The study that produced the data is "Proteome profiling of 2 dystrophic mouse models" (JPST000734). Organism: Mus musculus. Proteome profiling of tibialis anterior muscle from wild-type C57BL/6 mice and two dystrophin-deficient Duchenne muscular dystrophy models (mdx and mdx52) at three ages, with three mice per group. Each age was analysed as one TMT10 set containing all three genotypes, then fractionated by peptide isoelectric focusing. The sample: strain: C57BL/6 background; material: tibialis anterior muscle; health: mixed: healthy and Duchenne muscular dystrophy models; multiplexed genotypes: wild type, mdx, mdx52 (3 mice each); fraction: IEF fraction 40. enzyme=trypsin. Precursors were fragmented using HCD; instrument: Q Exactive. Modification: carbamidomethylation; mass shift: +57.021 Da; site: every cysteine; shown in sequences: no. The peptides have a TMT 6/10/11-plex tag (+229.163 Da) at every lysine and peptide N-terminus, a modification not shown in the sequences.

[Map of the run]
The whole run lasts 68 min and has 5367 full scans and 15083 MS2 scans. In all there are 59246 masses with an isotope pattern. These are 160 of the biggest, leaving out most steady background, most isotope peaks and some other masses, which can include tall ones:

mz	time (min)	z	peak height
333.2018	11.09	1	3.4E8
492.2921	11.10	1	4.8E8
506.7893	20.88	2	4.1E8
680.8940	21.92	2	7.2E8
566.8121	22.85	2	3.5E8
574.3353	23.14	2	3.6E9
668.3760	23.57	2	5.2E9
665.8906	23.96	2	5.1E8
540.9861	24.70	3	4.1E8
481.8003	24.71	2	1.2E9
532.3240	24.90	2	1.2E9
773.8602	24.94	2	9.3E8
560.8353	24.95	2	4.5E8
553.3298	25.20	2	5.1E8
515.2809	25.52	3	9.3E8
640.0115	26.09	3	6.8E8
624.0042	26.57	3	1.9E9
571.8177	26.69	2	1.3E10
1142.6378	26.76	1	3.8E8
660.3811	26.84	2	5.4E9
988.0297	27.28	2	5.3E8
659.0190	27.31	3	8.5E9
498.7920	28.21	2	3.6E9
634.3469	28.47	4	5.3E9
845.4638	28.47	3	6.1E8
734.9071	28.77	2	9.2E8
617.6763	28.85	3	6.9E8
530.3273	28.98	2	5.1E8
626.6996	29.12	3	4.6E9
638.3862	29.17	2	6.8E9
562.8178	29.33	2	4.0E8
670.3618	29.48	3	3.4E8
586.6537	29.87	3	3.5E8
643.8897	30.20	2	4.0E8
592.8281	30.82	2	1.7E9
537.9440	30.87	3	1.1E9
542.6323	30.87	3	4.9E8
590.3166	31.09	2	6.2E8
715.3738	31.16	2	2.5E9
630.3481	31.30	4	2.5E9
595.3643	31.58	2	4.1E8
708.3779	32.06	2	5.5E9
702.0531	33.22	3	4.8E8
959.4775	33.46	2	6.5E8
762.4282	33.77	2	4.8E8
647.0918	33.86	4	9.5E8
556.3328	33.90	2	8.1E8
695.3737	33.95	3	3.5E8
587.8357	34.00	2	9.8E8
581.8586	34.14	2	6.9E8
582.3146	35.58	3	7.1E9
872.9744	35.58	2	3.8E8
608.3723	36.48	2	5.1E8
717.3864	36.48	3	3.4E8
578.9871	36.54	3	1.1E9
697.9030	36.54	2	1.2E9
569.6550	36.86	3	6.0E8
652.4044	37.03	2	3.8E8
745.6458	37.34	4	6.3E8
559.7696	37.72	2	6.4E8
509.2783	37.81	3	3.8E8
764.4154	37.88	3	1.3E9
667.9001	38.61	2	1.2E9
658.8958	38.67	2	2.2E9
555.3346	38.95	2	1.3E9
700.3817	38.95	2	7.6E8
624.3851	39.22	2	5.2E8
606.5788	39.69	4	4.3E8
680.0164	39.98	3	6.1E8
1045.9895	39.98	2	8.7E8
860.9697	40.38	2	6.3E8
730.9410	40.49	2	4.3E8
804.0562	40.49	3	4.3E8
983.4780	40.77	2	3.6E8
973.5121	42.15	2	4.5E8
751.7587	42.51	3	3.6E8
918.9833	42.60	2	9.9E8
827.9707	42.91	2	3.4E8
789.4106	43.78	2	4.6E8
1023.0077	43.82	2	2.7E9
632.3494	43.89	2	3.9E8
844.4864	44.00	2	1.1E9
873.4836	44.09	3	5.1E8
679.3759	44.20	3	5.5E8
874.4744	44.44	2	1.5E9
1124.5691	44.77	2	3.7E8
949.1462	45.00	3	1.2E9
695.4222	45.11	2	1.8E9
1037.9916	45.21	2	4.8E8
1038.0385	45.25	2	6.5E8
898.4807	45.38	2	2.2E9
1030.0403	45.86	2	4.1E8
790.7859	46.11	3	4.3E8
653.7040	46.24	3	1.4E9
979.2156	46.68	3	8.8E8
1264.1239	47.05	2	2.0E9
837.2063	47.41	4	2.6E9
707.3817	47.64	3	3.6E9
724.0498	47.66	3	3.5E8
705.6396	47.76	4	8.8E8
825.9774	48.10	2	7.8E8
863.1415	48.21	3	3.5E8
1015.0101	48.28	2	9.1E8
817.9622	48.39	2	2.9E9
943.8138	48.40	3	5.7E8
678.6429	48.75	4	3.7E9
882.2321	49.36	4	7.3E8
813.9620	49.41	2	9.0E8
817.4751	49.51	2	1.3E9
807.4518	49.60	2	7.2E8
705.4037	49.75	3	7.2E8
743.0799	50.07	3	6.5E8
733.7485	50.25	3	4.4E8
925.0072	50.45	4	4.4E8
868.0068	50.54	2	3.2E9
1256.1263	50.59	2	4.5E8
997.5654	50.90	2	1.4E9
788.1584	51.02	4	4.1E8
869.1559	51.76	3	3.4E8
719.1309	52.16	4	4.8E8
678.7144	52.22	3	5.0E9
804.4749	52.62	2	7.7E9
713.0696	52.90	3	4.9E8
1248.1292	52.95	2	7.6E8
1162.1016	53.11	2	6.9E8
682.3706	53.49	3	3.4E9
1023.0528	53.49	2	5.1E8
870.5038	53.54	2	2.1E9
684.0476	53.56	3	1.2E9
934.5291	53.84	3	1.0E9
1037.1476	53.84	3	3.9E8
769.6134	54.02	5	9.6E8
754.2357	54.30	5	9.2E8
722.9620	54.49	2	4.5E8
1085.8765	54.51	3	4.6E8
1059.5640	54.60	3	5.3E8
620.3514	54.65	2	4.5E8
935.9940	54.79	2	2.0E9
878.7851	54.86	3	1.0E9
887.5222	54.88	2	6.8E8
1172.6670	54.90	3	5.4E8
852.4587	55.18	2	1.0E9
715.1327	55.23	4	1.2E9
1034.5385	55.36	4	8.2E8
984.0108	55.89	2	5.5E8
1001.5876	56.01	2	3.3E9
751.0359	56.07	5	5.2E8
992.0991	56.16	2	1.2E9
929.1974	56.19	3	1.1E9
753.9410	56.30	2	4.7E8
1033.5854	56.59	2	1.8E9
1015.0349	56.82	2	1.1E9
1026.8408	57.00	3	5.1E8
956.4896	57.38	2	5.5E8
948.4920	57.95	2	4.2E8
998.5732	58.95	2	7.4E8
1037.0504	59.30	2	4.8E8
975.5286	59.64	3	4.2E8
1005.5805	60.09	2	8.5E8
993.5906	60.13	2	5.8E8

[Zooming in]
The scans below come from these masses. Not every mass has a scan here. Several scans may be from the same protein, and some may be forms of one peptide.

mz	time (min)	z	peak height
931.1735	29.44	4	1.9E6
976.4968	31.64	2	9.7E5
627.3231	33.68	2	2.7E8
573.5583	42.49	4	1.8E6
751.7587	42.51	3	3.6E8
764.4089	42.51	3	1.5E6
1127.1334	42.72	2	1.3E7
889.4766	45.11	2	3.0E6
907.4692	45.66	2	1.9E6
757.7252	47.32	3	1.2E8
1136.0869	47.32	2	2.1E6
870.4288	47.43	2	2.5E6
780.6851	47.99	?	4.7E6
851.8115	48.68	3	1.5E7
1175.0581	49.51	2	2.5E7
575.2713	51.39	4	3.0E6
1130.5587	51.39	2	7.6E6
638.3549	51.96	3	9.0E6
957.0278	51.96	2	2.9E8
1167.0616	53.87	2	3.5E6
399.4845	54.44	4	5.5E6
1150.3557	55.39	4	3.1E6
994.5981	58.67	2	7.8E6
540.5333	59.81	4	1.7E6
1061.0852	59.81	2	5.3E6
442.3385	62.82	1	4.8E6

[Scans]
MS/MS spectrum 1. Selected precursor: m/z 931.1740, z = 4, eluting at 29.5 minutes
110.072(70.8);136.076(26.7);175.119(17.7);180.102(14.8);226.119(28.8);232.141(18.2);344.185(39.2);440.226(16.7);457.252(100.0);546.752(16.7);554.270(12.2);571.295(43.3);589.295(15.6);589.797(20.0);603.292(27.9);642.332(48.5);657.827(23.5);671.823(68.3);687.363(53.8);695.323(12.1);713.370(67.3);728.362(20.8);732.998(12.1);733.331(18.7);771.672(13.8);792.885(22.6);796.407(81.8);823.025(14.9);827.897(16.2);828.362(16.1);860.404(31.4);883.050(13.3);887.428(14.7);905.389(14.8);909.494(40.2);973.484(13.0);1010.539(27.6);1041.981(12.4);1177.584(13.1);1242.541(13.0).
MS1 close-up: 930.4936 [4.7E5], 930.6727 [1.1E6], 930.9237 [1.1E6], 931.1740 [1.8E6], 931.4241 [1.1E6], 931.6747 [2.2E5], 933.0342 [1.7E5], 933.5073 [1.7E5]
Rank 1: REGDGTCSLHIESTHGDDDGNYTIM(ox)AANPQGR as its M+2 isotope, high, 95%
Protein: Myopalladin (Mypn, Q5DTJ9)
Assigned peaks:
* 110.072 = imm H
* 136.076 = imm Y
* 175.119 = y(1)+
* 226.119 = PQ internal
* 232.141 = y(2)+
* 344.185 = b(4)++
* 440.226 = y(4)-NH3+
* 457.252 = y(4)+
* 546.752 = b(8)++
* 554.270 = y(5)-NH3+
* 571.295 = y(5)+
* 603.292 = b(9)++
* 642.332 = y(6)+
* 671.823 = b(10)++
* 687.363 = b(4)+
* 713.370 = y(7)+
* 728.362 = b(11)++
* 732.998 = b(18)+++
* 733.331 = b(18)+++ iso1
* 792.885 = b(12)++
* 796.407 = y(8)-CH4SO+
* 828.362 = b(21)+++
* 860.404 = y(8)+
* 909.494 = y(9)-CH4SO+
* 973.484 = y(9)+
* 1010.539 = y(10)-CH4SO+

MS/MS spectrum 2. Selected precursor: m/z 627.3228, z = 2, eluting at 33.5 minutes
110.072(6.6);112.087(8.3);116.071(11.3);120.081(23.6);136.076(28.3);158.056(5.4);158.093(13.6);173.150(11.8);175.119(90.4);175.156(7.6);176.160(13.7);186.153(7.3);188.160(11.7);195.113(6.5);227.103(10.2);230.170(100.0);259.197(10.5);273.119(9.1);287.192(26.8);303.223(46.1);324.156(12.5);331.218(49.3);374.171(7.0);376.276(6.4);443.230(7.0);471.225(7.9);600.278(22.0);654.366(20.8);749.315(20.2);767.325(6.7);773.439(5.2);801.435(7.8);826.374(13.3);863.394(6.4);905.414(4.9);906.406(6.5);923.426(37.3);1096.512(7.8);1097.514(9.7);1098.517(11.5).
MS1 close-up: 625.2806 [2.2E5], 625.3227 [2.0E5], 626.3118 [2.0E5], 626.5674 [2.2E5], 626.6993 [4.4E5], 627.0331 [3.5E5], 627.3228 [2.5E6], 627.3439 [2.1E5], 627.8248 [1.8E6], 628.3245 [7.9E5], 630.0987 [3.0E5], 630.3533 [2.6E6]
Rank 1: TPPEFYDR, very high, 99%
Protein: Phosphorylase b kinase regulatory subunit beta (Phkb, Q7TSH2)
Assigned peaks:
* 112.087 = imm R-NH3
* 120.081 = imm F
* 136.076 = imm Y
* 158.093 = y(1)-NH3+
* 175.119 = y(1)+
* 195.113 = PP internal
* 227.103 = PE internal
* 230.170 = intact tag
* 273.119 = y(2)-NH3+
* 303.223 = a(1)+
* 324.156 = PPE internal
* 331.218 = b(1)+
* 374.171 = PEF internal
* 471.225 = PPEF internal
* 600.278 = y(4)+
* 654.366 = b(4)+
* 749.315 = PPEFYD internal
* 773.439 = a(5)+
* 801.435 = b(5)+
* 826.374 = y(6)+
* 905.414 = y(7)-H2O+
* 906.406 = y(7)-NH3+
* 923.426 = y(7)+

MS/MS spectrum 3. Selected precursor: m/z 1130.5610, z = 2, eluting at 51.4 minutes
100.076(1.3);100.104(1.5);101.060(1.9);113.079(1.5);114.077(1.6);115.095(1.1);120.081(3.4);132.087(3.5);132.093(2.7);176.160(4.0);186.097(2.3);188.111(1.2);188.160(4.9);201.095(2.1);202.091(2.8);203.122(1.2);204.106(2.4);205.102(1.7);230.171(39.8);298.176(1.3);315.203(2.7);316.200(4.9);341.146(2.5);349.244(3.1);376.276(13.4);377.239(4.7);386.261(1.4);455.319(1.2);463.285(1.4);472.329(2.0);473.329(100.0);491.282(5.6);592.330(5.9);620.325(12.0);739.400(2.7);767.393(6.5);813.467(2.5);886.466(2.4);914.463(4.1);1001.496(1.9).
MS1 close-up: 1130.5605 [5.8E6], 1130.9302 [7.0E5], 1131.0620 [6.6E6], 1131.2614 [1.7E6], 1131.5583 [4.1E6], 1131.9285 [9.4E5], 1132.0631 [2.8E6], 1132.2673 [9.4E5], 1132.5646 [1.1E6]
Rank 1: FNEFFSQSCAPGADPK, very high, 99%
Protein: Lactotransferrin (Ltf, P08071)
Assigned peaks:
* 120.081 = imm F
* 230.171 = intact tag
* 341.146 = PGAD internal
* 349.244 = a(1)+
* 376.276 = y(1)+
* 377.239 = b(1)+
* 455.319 = y(2)-H2O+
* 463.285 = a(2)+
* 473.329 = y(2)+
* 491.282 = b(2)+
* 592.330 = a(3)+
* 620.325 = b(3)+
* 739.400 = a(4)+
* 767.393 = b(4)+
* 813.467 = y(6)+
* 886.466 = a(5)+
* 914.463 = b(5)+
* 1001.496 = b(6)+

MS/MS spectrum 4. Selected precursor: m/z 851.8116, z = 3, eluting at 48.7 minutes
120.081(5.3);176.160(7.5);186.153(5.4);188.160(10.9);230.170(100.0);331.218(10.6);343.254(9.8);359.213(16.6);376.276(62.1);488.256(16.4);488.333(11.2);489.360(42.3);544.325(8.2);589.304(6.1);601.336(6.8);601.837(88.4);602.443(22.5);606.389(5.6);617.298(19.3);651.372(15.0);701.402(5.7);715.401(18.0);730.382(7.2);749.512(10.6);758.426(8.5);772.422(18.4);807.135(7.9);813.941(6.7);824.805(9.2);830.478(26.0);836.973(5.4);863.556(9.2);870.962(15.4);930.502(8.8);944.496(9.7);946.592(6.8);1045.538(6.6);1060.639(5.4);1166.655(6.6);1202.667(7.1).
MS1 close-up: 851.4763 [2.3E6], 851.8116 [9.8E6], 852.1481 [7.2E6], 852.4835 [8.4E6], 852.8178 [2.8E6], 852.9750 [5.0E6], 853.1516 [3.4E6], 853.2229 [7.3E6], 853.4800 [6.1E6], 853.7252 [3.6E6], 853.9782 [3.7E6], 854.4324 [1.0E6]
Rank 1: EEELKDVQNM(ox)NFLLK, very high, 99%
Protein: Kinectin (Ktn1, Q61595)
Assigned peaks:
* 120.081 = imm F
* 230.170 = intact tag
* 331.218 = a(1)+
* 359.213 = b(1)+
* 376.276 = y(1)+
* 488.256 = b(2)+
* 489.360 = y(2)+
* 544.325 = b(5)++
* 589.304 = a(3)+
* 601.837 = b(6)++
* 602.443 = y(3)+
* 617.298 = b(3)+
* 651.372 = b(7)++
* 715.401 = b(8)++
* 730.382 = b(4)+
* 749.512 = y(4)+
* 772.422 = b(9)++
* 830.478 = precursor-CH4SO+++
* 863.556 = y(5)+
* 946.592 = y(6)-CH4SO+
* 1060.639 = y(7)-CH4SO+
* 1202.667 = b(6)+

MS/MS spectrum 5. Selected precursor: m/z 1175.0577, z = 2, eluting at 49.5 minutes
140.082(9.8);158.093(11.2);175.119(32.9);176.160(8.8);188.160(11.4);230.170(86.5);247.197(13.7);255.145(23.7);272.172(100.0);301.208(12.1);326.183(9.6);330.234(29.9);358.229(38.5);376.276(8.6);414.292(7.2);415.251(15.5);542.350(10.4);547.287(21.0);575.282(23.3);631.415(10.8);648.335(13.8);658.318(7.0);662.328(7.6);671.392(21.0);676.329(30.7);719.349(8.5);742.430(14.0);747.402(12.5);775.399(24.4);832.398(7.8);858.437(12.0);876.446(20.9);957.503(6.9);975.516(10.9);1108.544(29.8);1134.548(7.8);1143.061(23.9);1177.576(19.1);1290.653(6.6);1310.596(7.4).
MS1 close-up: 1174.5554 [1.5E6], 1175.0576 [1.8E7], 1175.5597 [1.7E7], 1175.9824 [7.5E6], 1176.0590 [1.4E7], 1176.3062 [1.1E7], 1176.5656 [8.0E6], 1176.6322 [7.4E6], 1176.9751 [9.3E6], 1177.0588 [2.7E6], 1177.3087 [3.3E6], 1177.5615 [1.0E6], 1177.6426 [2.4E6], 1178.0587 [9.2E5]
Rank 1: QGCTVTVSDLYSM(ox)NFEPR, very high, 99%
Protein: Ribosyldihydronicotinamide dehydrogenase [quinone] (Nqo2, Q9JI75)
Assigned peaks:
* 158.093 = y(1)-NH3+
* 175.119 = y(1)+
* 230.170 = intact tag
* 255.145 = y(2)-NH3+
* 272.172 = y(2)+
* 330.234 = a(1)+
* 358.229 = b(1)+
* 415.251 = b(2)+
* 547.287 = a(3)+
* 575.282 = b(3)+
* 648.335 = a(4)+
* 658.318 = b(4)-H2O+
* 662.328 = y(5)+
* 676.329 = b(4)+
* 747.402 = a(5)+
* 775.399 = b(5)+
* 832.398 = y(7)-CH4SO+
* 858.437 = b(6)-H2O+
* 876.446 = b(6)+
* 957.503 = b(7)-H2O+
* 975.516 = b(7)+
* 1108.544 = y(9)-CH4SO+
* 1143.061 = precursor-CH4SO++
* 1177.576 = b(9)+
* 1290.653 = b(10)+
* 1310.596 = y(11)-CH4SO+

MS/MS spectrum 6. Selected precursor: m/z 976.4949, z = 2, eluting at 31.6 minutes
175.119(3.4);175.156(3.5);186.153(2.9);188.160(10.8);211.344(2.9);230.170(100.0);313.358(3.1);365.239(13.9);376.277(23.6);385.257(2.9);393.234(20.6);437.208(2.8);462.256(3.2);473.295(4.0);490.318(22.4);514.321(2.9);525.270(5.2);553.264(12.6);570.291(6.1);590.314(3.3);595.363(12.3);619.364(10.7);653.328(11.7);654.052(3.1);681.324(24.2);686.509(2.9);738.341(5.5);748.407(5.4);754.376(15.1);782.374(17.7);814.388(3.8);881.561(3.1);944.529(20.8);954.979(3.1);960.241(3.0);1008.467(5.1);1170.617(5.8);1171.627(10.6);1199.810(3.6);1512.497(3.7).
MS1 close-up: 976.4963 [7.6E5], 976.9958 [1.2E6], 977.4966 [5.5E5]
Rank 1: YCQTPEPVEENK, very high, 99%
Protein: BRCA1-associated protein (Brap, Q99MP8)
Assigned peaks:
* 230.170 = intact tag
* 365.239 = a(1)+
* 376.277 = y(1)+
* 393.234 = b(1)+
* 473.295 = y(2)-NH3+
* 490.318 = y(2)+
* 525.270 = a(2)+
* 553.264 = b(2)+
* 619.364 = y(3)+
* 653.328 = a(3)+
* 681.324 = b(3)+
* 748.407 = y(4)+
* 754.376 = a(4)+
* 782.374 = b(4)+
* 944.529 = y(6)+
* 1008.467 = b(6)+
* 1170.617 = y(8)+

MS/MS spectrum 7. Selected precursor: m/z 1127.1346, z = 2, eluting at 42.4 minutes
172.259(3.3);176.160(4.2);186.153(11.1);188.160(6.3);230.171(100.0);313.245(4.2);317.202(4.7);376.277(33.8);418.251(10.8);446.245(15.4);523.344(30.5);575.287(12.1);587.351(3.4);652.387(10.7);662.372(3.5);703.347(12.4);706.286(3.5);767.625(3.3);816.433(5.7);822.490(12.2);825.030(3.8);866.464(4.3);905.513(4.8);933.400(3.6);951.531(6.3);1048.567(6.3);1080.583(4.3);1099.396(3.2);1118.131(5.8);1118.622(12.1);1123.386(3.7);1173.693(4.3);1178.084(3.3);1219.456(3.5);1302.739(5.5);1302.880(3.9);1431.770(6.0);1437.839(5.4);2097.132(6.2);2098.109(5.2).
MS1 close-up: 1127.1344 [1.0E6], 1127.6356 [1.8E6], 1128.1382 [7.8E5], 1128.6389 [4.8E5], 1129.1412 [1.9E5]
Rank 1: SEEQLKEEGIEFK, very high, 99%
Protein: Dihydrolipoyl dehydrogenase, mitochondrial (Dld, O08749)
Assigned peaks:
* 230.171 = intact tag
* 317.202 = b(1)+
* 376.277 = y(1)+
* 418.251 = a(2)+
* 446.245 = b(2)+
* 523.344 = y(2)+
* 575.287 = b(3)+
* 587.351 = b(6)++
* 652.387 = y(3)+
* 703.347 = b(4)+
* 816.433 = b(5)+
* 822.490 = y(5)+
* 951.531 = y(6)+
* 1080.583 = y(7)+
* 1118.131 = precursor-H2O++
* 1118.622 = precursor-NH3++
* 1173.693 = b(6)+
* 1302.739 = b(7)+
* 1431.770 = b(8)+
* 1437.839 = y(8)+

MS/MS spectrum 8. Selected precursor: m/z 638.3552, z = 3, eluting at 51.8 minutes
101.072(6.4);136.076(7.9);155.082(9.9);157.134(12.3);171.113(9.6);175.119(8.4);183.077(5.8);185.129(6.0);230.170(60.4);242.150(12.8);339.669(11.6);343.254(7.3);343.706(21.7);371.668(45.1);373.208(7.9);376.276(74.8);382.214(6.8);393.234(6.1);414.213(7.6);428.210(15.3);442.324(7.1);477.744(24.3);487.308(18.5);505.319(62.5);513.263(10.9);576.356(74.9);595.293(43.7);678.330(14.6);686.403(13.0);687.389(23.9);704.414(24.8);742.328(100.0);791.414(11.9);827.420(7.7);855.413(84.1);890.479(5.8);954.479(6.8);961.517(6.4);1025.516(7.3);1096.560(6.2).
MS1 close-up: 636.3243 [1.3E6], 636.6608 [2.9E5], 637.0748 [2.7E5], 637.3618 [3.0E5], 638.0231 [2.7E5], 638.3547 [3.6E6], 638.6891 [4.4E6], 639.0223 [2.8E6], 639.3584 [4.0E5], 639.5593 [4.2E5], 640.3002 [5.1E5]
Rank 1: YSDM(ox)IVAAIQAEK, very high, 99%
Protein: Histone H1.0 (H1-0, P10922)
Assigned peaks:
* 101.072 = imm Q
* 136.076 = imm Y
* 157.134 = AI-CO internal
* 171.113 = VA internal
* 185.129 = AI internal
* 230.170 = intact tag
* 242.150 = IQ internal
* 343.706 = y(4)-H2O++
* 376.276 = y(1)+
* 393.234 = b(1)+
* 487.308 = y(2)-H2O+
* 505.319 = y(2)+
* 576.356 = y(3)+
* 595.293 = b(3)+
* 678.330 = b(4)-CH4SO+
* 686.403 = y(4)-H2O+
* 687.389 = y(4)-NH3+
* 704.414 = y(4)+
* 742.328 = b(4)+
* 791.414 = b(5)-CH4SO+
* 827.420 = a(5)+
* 855.413 = b(5)+
* 890.479 = b(6)-CH4SO+
* 954.479 = b(6)+
* 961.517 = b(7)-CH4SO+
* 1025.516 = b(7)+
* 1096.560 = b(8)+

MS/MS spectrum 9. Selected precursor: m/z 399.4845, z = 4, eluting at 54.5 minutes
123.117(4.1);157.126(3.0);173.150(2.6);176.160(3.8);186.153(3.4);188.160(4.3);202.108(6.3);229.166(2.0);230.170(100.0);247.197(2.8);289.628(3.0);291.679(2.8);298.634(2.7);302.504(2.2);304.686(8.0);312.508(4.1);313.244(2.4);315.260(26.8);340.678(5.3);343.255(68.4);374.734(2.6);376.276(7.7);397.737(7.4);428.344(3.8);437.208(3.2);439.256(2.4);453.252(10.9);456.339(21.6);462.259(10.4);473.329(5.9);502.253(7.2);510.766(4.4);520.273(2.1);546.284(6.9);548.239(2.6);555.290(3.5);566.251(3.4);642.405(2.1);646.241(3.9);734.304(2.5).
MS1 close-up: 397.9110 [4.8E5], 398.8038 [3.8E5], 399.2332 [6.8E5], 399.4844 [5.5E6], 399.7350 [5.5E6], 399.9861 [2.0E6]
Rank 1: LLADELISPK with a calcium ion in place of two protons (+37.947 Da) (unlocalised), very low, 35% / none of these, moderate, 65%
Protein: Phosphorylase b kinase regulatory subunit beta (Phkb, Q7TSH2), if the peptide is right
Assigned peaks:
* 230.170 = intact tag
* 315.260 = a(1)+
* 343.255 = b(1)+
* 376.276 = y(1)+
* 428.344 = a(2)+
* 456.339 = b(2)+
* 473.329 = y(2)+

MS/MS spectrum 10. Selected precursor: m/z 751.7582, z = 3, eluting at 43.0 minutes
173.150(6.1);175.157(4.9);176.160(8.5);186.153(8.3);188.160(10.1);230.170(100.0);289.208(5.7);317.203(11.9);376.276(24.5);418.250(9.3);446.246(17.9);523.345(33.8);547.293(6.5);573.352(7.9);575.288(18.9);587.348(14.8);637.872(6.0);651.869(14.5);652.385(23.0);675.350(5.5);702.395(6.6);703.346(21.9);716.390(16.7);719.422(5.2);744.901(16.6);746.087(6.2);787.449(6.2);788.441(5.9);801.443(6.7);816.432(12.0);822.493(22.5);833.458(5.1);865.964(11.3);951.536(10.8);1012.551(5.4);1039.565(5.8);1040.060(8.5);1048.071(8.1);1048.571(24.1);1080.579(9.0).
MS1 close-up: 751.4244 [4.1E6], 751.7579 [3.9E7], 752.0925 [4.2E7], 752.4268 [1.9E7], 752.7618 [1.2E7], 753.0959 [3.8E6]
The same neutral mass as scan 7, in a different charge state. The peaks in common include that scan's b(5)+, b(6)++, y(1)+, y(2)+, y(3)+, y(5)+, y(6)+ and y(7)+.
Rank 1: SEEQLKEEGIEFK, very high, 99%
Protein: Dihydrolipoyl dehydrogenase, mitochondrial (Dld, O08749)
Assigned peaks:
* 230.170 = intact tag
* 289.208 = a(1)+
* 317.203 = b(1)+
* 376.276 = y(1)+
* 418.250 = a(2)+
* 446.246 = b(2)+
* 523.345 = y(2)+
* 547.293 = a(3)+
* 575.288 = b(3)+
* 587.348 = b(6)++
* 651.869 = b(7)++
* 652.385 = y(3)+
* 675.350 = a(4)+
* 703.346 = b(4)+
* 716.390 = b(8)++
* 719.422 = y(8)++
* 744.901 = b(9)++
* 746.087 = precursor-NH3+++
* 788.441 = a(5)+
* 801.443 = b(10)++
* 816.432 = b(5)+
* 822.493 = y(5)+
* 865.964 = b(11)++
* 951.536 = y(6)+
* 1080.579 = y(7)+

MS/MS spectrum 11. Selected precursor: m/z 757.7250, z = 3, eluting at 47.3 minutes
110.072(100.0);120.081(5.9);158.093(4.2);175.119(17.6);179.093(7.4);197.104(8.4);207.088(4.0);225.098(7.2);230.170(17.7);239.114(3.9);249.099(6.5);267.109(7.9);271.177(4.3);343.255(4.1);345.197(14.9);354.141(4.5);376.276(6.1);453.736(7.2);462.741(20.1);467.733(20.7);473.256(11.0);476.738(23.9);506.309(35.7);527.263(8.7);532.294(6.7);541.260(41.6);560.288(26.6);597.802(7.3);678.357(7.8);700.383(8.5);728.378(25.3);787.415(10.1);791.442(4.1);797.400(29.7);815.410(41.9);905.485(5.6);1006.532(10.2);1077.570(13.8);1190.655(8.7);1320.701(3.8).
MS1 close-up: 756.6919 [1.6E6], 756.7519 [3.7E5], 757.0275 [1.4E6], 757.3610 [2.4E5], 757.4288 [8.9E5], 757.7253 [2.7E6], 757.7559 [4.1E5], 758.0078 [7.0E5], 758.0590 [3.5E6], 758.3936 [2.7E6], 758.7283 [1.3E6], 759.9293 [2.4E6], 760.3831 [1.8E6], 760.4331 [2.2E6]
Rank 1: DQSPASHEIATNLGDFALR, low, 50% / DQSPASHEIATNLGDFAIR, low, 50%
These differ only by I and L, which have the same mass.
Protein: Alpha-1-antitrypsin 1-4 (Serpina1d, Q00897)
Assigned peaks for the leading candidate:
* 110.072 = imm H
* 120.081 = imm F
* 158.093 = y(1)-NH3+
* 175.119 = y(1)+
* 197.104 = SH-CO internal
* 207.088 = SH-H2O internal
* 225.098 = SH internal
* 230.170 = intact tag
* 239.114 = HE-CO internal
* 249.099 = HE-H2O internal
* 267.109 = HE internal
* 271.177 = y(2)-NH3+
* 345.197 = b(1)+
* 354.141 = SHE internal
* 467.733 = b(7)-H2O++
* 473.256 = b(2)+
* 476.738 = b(7)++
* 506.309 = y(4)+
* 532.294 = a(3)+
* 541.260 = b(8)++
* 560.288 = b(3)+
* 597.802 = b(9)++
* 678.357 = y(6)+
* 700.383 = a(5)+
* 728.378 = b(5)+
* 787.415 = a(6)+
* 791.442 = y(7)+
* 815.410 = b(6)+
* 905.485 = y(8)+
* 1006.532 = y(9)+
* 1077.570 = y(10)+
* 1190.655 = y(11)+

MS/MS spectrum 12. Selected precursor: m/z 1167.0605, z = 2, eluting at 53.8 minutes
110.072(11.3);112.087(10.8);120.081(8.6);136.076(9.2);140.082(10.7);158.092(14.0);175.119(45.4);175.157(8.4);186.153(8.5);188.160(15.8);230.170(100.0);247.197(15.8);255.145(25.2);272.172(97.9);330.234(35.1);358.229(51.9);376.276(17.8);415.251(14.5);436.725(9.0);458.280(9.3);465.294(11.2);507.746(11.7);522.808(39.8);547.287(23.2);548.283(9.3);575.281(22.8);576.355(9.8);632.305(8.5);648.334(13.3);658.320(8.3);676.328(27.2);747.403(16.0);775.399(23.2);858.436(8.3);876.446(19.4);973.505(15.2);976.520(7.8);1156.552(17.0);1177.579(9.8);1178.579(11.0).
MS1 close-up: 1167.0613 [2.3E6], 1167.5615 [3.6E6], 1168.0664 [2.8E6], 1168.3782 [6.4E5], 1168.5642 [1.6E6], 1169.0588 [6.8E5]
Relative to scan 5, this peptide measures about 15.99 Da lighter. Recurring here: that scan's b(2)+, b(3)+, b(4)+, b(5)+, b(6)+, b(9)+, y(1)+ and y(2)+.
Rank 1: QGCTVTVSDLYSMNFEPR, very high, 99%
Protein: Ribosyldihydronicotinamide dehydrogenase [quinone] (Nqo2, Q9JI75)
Assigned peaks:
* 112.087 = imm R-NH3
* 120.081 = imm F
* 136.076 = imm Y
* 158.092 = y(1)-NH3+
* 175.119 = y(1)+
* 230.170 = intact tag
* 255.145 = y(2)-NH3+
* 272.172 = y(2)+
* 330.234 = a(1)+
* 358.229 = b(1)+
* 415.251 = b(2)+
* 547.287 = a(3)+
* 548.283 = y(4)+
* 575.281 = b(3)+
* 648.334 = a(4)+
* 658.320 = b(4)-H2O+
* 676.328 = b(4)+
* 747.403 = a(5)+
* 775.399 = b(5)+
* 858.436 = b(6)-H2O+
* 876.446 = b(6)+
* 1156.552 = y(9)+
* 1177.579 = b(9)+
* 1178.579 = b(9)+ iso1

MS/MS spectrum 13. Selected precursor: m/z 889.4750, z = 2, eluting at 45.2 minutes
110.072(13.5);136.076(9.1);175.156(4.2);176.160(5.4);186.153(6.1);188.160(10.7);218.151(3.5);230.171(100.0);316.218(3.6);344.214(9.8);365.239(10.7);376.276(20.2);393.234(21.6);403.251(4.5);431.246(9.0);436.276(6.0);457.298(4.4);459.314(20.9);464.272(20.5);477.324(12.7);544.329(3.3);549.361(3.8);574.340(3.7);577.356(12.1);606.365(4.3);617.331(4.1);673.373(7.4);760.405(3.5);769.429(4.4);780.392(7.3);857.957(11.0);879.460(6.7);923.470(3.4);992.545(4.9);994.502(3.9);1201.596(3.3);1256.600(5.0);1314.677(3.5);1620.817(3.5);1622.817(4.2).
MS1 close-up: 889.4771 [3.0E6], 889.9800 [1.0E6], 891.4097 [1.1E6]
Rank 1: YALYD(-h2o)ATYETK, moderate, 70% / YALYDAT(-h2o)YETK, very low, 20%
These differ only in where the modification sits.
Protein: Cofilin-2 (Cfl2, P45591) (or a close relative)
Assigned peaks for the leading candidate:
* 136.076 = imm Y
* 230.171 = intact tag
* 365.239 = a(1)+
* 376.276 = y(1)+
* 393.234 = b(1)+
* 436.276 = a(2)+
* 459.314 = y(2)-H2O+
* 464.272 = b(2)+
* 477.324 = y(2)+
* 549.361 = a(3)+
* 577.356 = b(3)+
* 606.365 = y(3)+
* 769.429 = y(4)+
* 1201.596 = y(8)+
* 1314.677 = y(9)+

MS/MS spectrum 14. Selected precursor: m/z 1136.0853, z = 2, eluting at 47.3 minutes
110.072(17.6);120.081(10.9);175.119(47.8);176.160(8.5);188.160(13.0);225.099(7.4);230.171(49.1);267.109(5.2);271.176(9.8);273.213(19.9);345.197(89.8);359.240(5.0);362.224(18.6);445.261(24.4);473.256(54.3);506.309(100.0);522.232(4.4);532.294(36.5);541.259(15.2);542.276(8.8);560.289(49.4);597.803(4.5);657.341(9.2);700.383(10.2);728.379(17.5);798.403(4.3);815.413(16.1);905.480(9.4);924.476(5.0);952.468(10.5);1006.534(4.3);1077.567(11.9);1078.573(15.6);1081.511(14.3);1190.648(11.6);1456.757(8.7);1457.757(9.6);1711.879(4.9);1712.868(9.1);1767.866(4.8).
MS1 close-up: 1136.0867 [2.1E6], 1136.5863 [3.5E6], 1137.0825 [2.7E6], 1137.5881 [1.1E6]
Rank 1: DQSPASHEIATNLGDFALR, low, 50% / DQSPASHEIATNLGDFAIR, low, 50%
These differ only by I and L, which have the same mass.
Protein: Alpha-1-antitrypsin 1-4 (Serpina1d, Q00897)
Assigned peaks for the leading candidate:
* 110.072 = imm H
* 120.081 = imm F
* 175.119 = y(1)+
* 225.099 = SH internal
* 230.171 = intact tag
* 267.109 = HE internal
* 271.176 = y(2)-NH3+
* 345.197 = b(1)+
* 359.240 = y(3)+
* 445.261 = a(2)+
* 473.256 = b(2)+
* 506.309 = y(4)+
* 522.232 = PASHE internal
* 532.294 = a(3)+
* 542.276 = b(3)-H2O+
* 560.289 = b(3)+
* 597.803 = b(9)++
* 657.341 = b(4)+
* 700.383 = a(5)+
* 728.379 = b(5)+
* 815.413 = b(6)+
* 905.480 = y(8)+
* 924.476 = a(7)+
* 952.468 = b(7)+
* 1006.534 = y(9)+
* 1077.567 = y(10)+
* 1078.573 = y(10)+ iso1
* 1081.511 = b(8)+
* 1190.648 = y(11)+
* 1456.757 = y(13)+
* 1457.757 = y(13)+ iso1
* 1711.879 = y(16)+
* 1712.868 = y(16)+ iso1

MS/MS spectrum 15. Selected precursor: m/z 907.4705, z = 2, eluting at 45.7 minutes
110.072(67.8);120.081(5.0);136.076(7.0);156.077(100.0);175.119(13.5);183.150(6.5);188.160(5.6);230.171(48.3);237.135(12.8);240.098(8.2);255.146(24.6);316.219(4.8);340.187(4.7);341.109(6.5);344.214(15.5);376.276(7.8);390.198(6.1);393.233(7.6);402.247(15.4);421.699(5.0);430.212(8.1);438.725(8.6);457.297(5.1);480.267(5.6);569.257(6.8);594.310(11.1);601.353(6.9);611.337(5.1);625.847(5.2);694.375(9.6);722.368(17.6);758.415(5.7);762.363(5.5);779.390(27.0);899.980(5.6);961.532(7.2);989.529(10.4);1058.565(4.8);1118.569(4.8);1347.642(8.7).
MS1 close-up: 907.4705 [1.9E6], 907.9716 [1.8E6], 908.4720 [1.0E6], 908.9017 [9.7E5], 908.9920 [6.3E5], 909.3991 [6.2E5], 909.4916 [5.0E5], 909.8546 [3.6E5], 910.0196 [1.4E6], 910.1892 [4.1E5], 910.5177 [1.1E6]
Rank 1: YSNQGPLENDLVVH, very high, 99%
Protein: Phosphorylase b kinase regulatory subunit beta (Phkb, Q7TSH2)
Assigned peaks:
* 110.072 = imm H
* 136.076 = imm Y
* 156.077 = y(1)+
* 230.171 = intact tag
* 237.135 = y(2)-H2O+
* 255.146 = y(2)+
* 340.187 = PLE internal
* 393.233 = b(1)+
* 480.267 = b(2)+
* 569.257 = PLEND internal
* 594.310 = b(3)+
* 694.375 = a(4)+
* 722.368 = b(4)+
* 762.363 = b(5)-NH3+
* 779.390 = b(5)+
* 961.532 = a(7)+
* 989.529 = b(7)+
* 1118.569 = b(8)+
* 1347.642 = b(10)+

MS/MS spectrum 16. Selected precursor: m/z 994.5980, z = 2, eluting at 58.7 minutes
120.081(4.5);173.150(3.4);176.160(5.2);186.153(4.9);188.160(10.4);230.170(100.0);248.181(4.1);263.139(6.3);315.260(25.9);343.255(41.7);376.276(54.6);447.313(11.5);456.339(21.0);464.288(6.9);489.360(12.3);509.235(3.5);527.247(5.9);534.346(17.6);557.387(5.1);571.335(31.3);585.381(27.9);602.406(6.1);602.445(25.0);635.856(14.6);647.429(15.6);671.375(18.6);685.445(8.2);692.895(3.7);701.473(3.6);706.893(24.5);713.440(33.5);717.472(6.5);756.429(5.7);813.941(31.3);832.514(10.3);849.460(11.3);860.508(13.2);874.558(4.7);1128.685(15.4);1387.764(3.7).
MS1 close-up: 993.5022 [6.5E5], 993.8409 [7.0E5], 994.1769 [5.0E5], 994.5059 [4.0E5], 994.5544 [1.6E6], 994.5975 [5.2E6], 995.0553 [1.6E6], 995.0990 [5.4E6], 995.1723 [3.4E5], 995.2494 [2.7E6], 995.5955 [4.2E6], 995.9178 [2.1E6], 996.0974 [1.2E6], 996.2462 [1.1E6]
Rank 1: ILEQFPGGSIDLLK, very high, 99%
Protein: Ethylmalonyl-CoA decarboxylase (Echdc1, Q9D9V3)
Assigned peaks:
* 120.081 = imm F
* 230.170 = intact tag
* 315.260 = a(1)+
* 343.255 = b(1)+
* 376.276 = y(1)+
* 456.339 = b(2)+
* 489.360 = y(2)+
* 527.247 = PGGSID internal
* 557.387 = a(3)+
* 585.381 = b(3)+
* 602.445 = y(3)+
* 685.445 = a(4)+
* 713.440 = b(4)+
* 717.472 = y(4)+
* 832.514 = a(5)+
* 860.508 = b(5)+
* 1128.685 = y(9)+

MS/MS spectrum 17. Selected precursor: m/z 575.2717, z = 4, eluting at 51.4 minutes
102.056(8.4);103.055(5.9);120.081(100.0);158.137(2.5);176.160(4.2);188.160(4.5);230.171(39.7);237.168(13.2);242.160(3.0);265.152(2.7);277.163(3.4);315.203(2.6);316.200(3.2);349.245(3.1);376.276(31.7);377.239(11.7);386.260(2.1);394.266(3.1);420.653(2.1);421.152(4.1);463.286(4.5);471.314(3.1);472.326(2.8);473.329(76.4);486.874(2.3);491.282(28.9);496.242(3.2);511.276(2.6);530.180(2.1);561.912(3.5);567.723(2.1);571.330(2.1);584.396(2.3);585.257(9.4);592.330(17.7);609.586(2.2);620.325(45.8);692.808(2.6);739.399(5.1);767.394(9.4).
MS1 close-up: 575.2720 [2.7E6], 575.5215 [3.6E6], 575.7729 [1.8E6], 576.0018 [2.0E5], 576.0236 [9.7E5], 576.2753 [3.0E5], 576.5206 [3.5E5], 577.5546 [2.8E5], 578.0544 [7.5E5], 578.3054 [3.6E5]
Compared with scan 3, this peptide measures about 37.95 Da heavier. Shared peaks include that scan's b(1)+, b(2)+, b(3)+, b(4)+, y(1)+ and y(2)+.
Rank 1: FNEFFSQSCAPGADPK + a calcium ion in place of two protons (+37.947 Da) (site open), high, 90%
Protein: Lactotransferrin (Ltf, P08071)
Assigned peaks:
* 102.056 = imm E
* 120.081 = imm F
* 230.171 = intact tag
* 237.168 = y(2)++
* 349.245 = a(1)+
* 376.276 = y(1)+
* 377.239 = b(1)+
* 463.286 = a(2)+
* 473.329 = y(2)+
* 491.282 = b(2)+
* 585.257 = y(9)++
* 592.330 = a(3)+
* 620.325 = b(3)+
* 692.808 = y(11)++
* 739.399 = a(4)+
* 767.394 = b(4)+

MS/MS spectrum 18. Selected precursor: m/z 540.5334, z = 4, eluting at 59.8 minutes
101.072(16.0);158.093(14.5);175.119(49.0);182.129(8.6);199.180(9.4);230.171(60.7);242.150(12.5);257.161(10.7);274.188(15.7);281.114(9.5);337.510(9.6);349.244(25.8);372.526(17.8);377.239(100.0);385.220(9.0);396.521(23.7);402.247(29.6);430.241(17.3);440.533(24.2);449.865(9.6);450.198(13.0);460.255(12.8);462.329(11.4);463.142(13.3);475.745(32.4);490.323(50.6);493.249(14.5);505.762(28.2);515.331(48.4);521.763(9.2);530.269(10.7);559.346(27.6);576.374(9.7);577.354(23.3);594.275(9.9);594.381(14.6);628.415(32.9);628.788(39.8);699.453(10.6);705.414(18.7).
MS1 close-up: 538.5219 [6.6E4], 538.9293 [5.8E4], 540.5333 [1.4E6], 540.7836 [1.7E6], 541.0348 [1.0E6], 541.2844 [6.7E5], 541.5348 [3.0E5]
Rank 1: FLSQIESDCLALLQVR with a calcium ion in place of two protons (+37.947 Da) (unlocalised), high, 90%
Protein: Hexokinase-2 (Hk2, O08528)
Assigned peaks:
* 101.072 = imm Q
* 158.093 = y(1)-NH3+
* 175.119 = y(1)+
* 230.171 = intact tag
* 242.150 = QI internal
* 257.161 = y(2)-NH3+
* 274.188 = y(2)+
* 349.244 = a(1)+
* 377.239 = b(1)+
* 385.220 = y(3)-NH3+
* 402.247 = y(3)+
* 462.329 = a(2)+
* 490.323 = b(2)+
* 515.331 = y(4)+
* 559.346 = b(3)-H2O+
* 577.354 = b(3)+
* 628.415 = y(5)+
* 699.453 = y(6)+
* 705.414 = b(4)+

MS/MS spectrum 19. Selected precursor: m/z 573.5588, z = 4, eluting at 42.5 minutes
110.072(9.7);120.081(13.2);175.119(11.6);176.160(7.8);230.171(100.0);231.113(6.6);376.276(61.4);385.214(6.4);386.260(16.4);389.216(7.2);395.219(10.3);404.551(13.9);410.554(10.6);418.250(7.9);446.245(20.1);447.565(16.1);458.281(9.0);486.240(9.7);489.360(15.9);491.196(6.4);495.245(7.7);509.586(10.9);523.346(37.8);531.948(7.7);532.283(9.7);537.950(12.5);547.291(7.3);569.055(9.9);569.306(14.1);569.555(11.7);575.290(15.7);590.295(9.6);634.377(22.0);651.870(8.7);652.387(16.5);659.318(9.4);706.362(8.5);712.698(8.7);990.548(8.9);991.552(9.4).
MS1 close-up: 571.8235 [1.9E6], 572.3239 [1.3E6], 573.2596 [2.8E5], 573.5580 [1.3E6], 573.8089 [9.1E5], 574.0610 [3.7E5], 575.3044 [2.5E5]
Against scan 7, the neutral mass is about 37.95 Da heavier. The peaks in common include that scan's b(2)+, b(3)+, y(1)+, y(2)+ and y(3)+.
Rank 1: SEEQLKEEGIEFK, carrying a calcium ion in place of two protons (+37.947 Da) at an undetermined site, high, 90%
Protein: Dihydrolipoyl dehydrogenase, mitochondrial (Dld, O08749)
Assigned peaks:
* 120.081 = imm F
* 230.171 = intact tag
* 376.276 = y(1)+
* 418.250 = a(2)+
* 446.245 = b(2)+
* 486.240 = y(6)-H2O++
* 495.245 = y(6)++
* 523.346 = y(2)+
* 547.291 = a(3)+
* 569.055 = precursor-H2O++++
* 569.306 = precursor-NH3++++
* 569.555 = precursor-NH3++++ iso1
* 575.290 = b(3)+
* 634.377 = y(3)-H2O+
* 651.870 = b(7)++
* 652.387 = y(3)+

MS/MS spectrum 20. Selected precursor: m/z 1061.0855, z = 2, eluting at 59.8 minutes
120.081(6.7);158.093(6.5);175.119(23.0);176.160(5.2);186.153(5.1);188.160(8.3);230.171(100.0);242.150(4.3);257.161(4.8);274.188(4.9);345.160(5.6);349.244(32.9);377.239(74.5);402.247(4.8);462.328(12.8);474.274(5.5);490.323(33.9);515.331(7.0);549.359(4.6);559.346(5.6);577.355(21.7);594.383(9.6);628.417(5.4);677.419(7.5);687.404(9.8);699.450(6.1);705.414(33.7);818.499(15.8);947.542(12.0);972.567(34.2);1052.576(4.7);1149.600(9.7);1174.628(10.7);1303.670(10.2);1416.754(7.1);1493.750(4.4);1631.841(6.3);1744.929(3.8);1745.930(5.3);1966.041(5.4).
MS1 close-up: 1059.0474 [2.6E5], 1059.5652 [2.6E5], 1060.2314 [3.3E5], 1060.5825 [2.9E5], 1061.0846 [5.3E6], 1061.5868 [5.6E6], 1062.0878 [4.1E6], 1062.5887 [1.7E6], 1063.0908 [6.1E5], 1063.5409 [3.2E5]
Against scan 18, this peptide measures about 37.95 Da lighter. The peaks in common include that scan's b(3)+, b(4)+, y(1)+, y(2)+, y(3)+, y(4)+, y(5)+ and y(6)+.
Rank 1: FLSQIESDCLALLQVR, very high, 99%
Protein: Hexokinase-2 (Hk2, O08528)
Assigned peaks:
* 120.081 = imm F
* 158.093 = y(1)-NH3+
* 175.119 = y(1)+
* 230.171 = intact tag
* 242.150 = QI internal
* 257.161 = y(2)-NH3+
* 274.188 = y(2)+
* 345.160 = CLA internal
* 349.244 = a(1)+
* 377.239 = b(1)+
* 402.247 = y(3)+
* 462.328 = a(2)+
* 490.323 = b(2)+
* 515.331 = y(4)+
* 549.359 = a(3)+
* 559.346 = b(3)-H2O+
* 577.355 = b(3)+
* 628.417 = y(5)+
* 677.419 = a(4)+
* 687.404 = b(4)-H2O+
* 699.450 = y(6)+
* 705.414 = b(4)+
* 818.499 = b(5)+
* 947.542 = b(6)+
* 972.567 = y(8)+
* 1052.576 = precursor-NH3++
* 1149.600 = b(8)+
* 1174.628 = y(10)+
* 1303.670 = y(11)+
* 1416.754 = y(12)+
* 1493.750 = b(11)+
* 1631.841 = y(14)+
* 1744.929 = y(15)+
* 1745.930 = y(15)+ iso1

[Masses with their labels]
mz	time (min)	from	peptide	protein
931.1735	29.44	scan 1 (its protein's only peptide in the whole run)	REGDGTCSLHIESTHGDDDGNYTIM(ox)AANPQGR as its M+2 isotope	Mypn (rests on one peptide)
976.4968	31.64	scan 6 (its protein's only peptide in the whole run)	YCQTPEPVEENK	Brap (rests on one peptide)
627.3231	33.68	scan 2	TPPEFYDR	Phkb
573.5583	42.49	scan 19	SEEQLKEEGIEFK with a calcium ion in place of two protons (+37.947 Da) (unlocalised)	Dld
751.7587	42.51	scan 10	SEEQLKEEGIEFK	Dld
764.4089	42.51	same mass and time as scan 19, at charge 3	SEEQLKEEGIEFK and a calcium ion in place of two protons (+37.947 Da), position not fixed by the fragments	Dld
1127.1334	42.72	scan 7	SEEQLKEEGIEFK	Dld
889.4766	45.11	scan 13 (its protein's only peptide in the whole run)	YALYD(-h2o)ATYETK (site uncertain)	Cfl2 (or a close relative) (rests on one peptide)
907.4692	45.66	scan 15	YSNQGPLENDLVVH	Phkb
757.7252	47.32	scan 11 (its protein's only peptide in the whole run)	DQSPASHEIATNLGDFALR (I or L uncertain)	Serpina1d (rests on one peptide)
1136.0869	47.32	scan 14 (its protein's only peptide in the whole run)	DQSPASHEIATNLGDFALR (I or L uncertain)	Serpina1d (rests on one peptide)
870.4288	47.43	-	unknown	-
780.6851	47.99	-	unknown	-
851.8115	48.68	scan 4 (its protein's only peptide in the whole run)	EEELKDVQNM(ox)NFLLK	Ktn1 (rests on one peptide)
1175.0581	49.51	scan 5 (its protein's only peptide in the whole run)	QGCTVTVSDLYSM(ox)NFEPR	Nqo2 (rests on one peptide)
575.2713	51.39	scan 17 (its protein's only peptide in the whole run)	FNEFFSQSCAPGADPK with a calcium ion in place of two protons (+37.947 Da) (unlocalised)	Ltf (rests on one peptide)
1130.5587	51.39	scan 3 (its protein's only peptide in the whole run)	FNEFFSQSCAPGADPK	Ltf (rests on one peptide)
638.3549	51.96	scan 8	YSDM(ox)IVAAIQAEK	H1-0
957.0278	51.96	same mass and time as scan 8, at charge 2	YSDM(ox)IVAAIQAEK	H1-0
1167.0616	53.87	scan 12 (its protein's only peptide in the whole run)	QGCTVTVSDLYSMNFEPR	Nqo2 (rests on one peptide)
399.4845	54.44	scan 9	LLADELISPK with a calcium ion in place of two protons (+37.947 Da); the site is not settled (only a guess)	Phkb, if the peptide is right
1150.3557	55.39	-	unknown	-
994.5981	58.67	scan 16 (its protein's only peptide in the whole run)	ILEQFPGGSIDLLK	Echdc1 (rests on one peptide)
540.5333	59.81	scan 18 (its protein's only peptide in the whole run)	FLSQIESDCLALLQVR with a calcium ion in place of two protons (+37.947 Da) (unlocalised)	Hk2 (rests on one peptide)
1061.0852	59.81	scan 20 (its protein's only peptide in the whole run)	FLSQIESDCLALLQVR	Hk2 (rests on one peptide)
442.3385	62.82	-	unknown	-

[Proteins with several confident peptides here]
- Scans 2 and 15: 2 peptides of Phosphorylase b kinase regulatory subunit beta (Phkb, Q7TSH2). These scans cover residues 475-488 and 929-936 of its 1085 residues. Scan 9 may belong here too.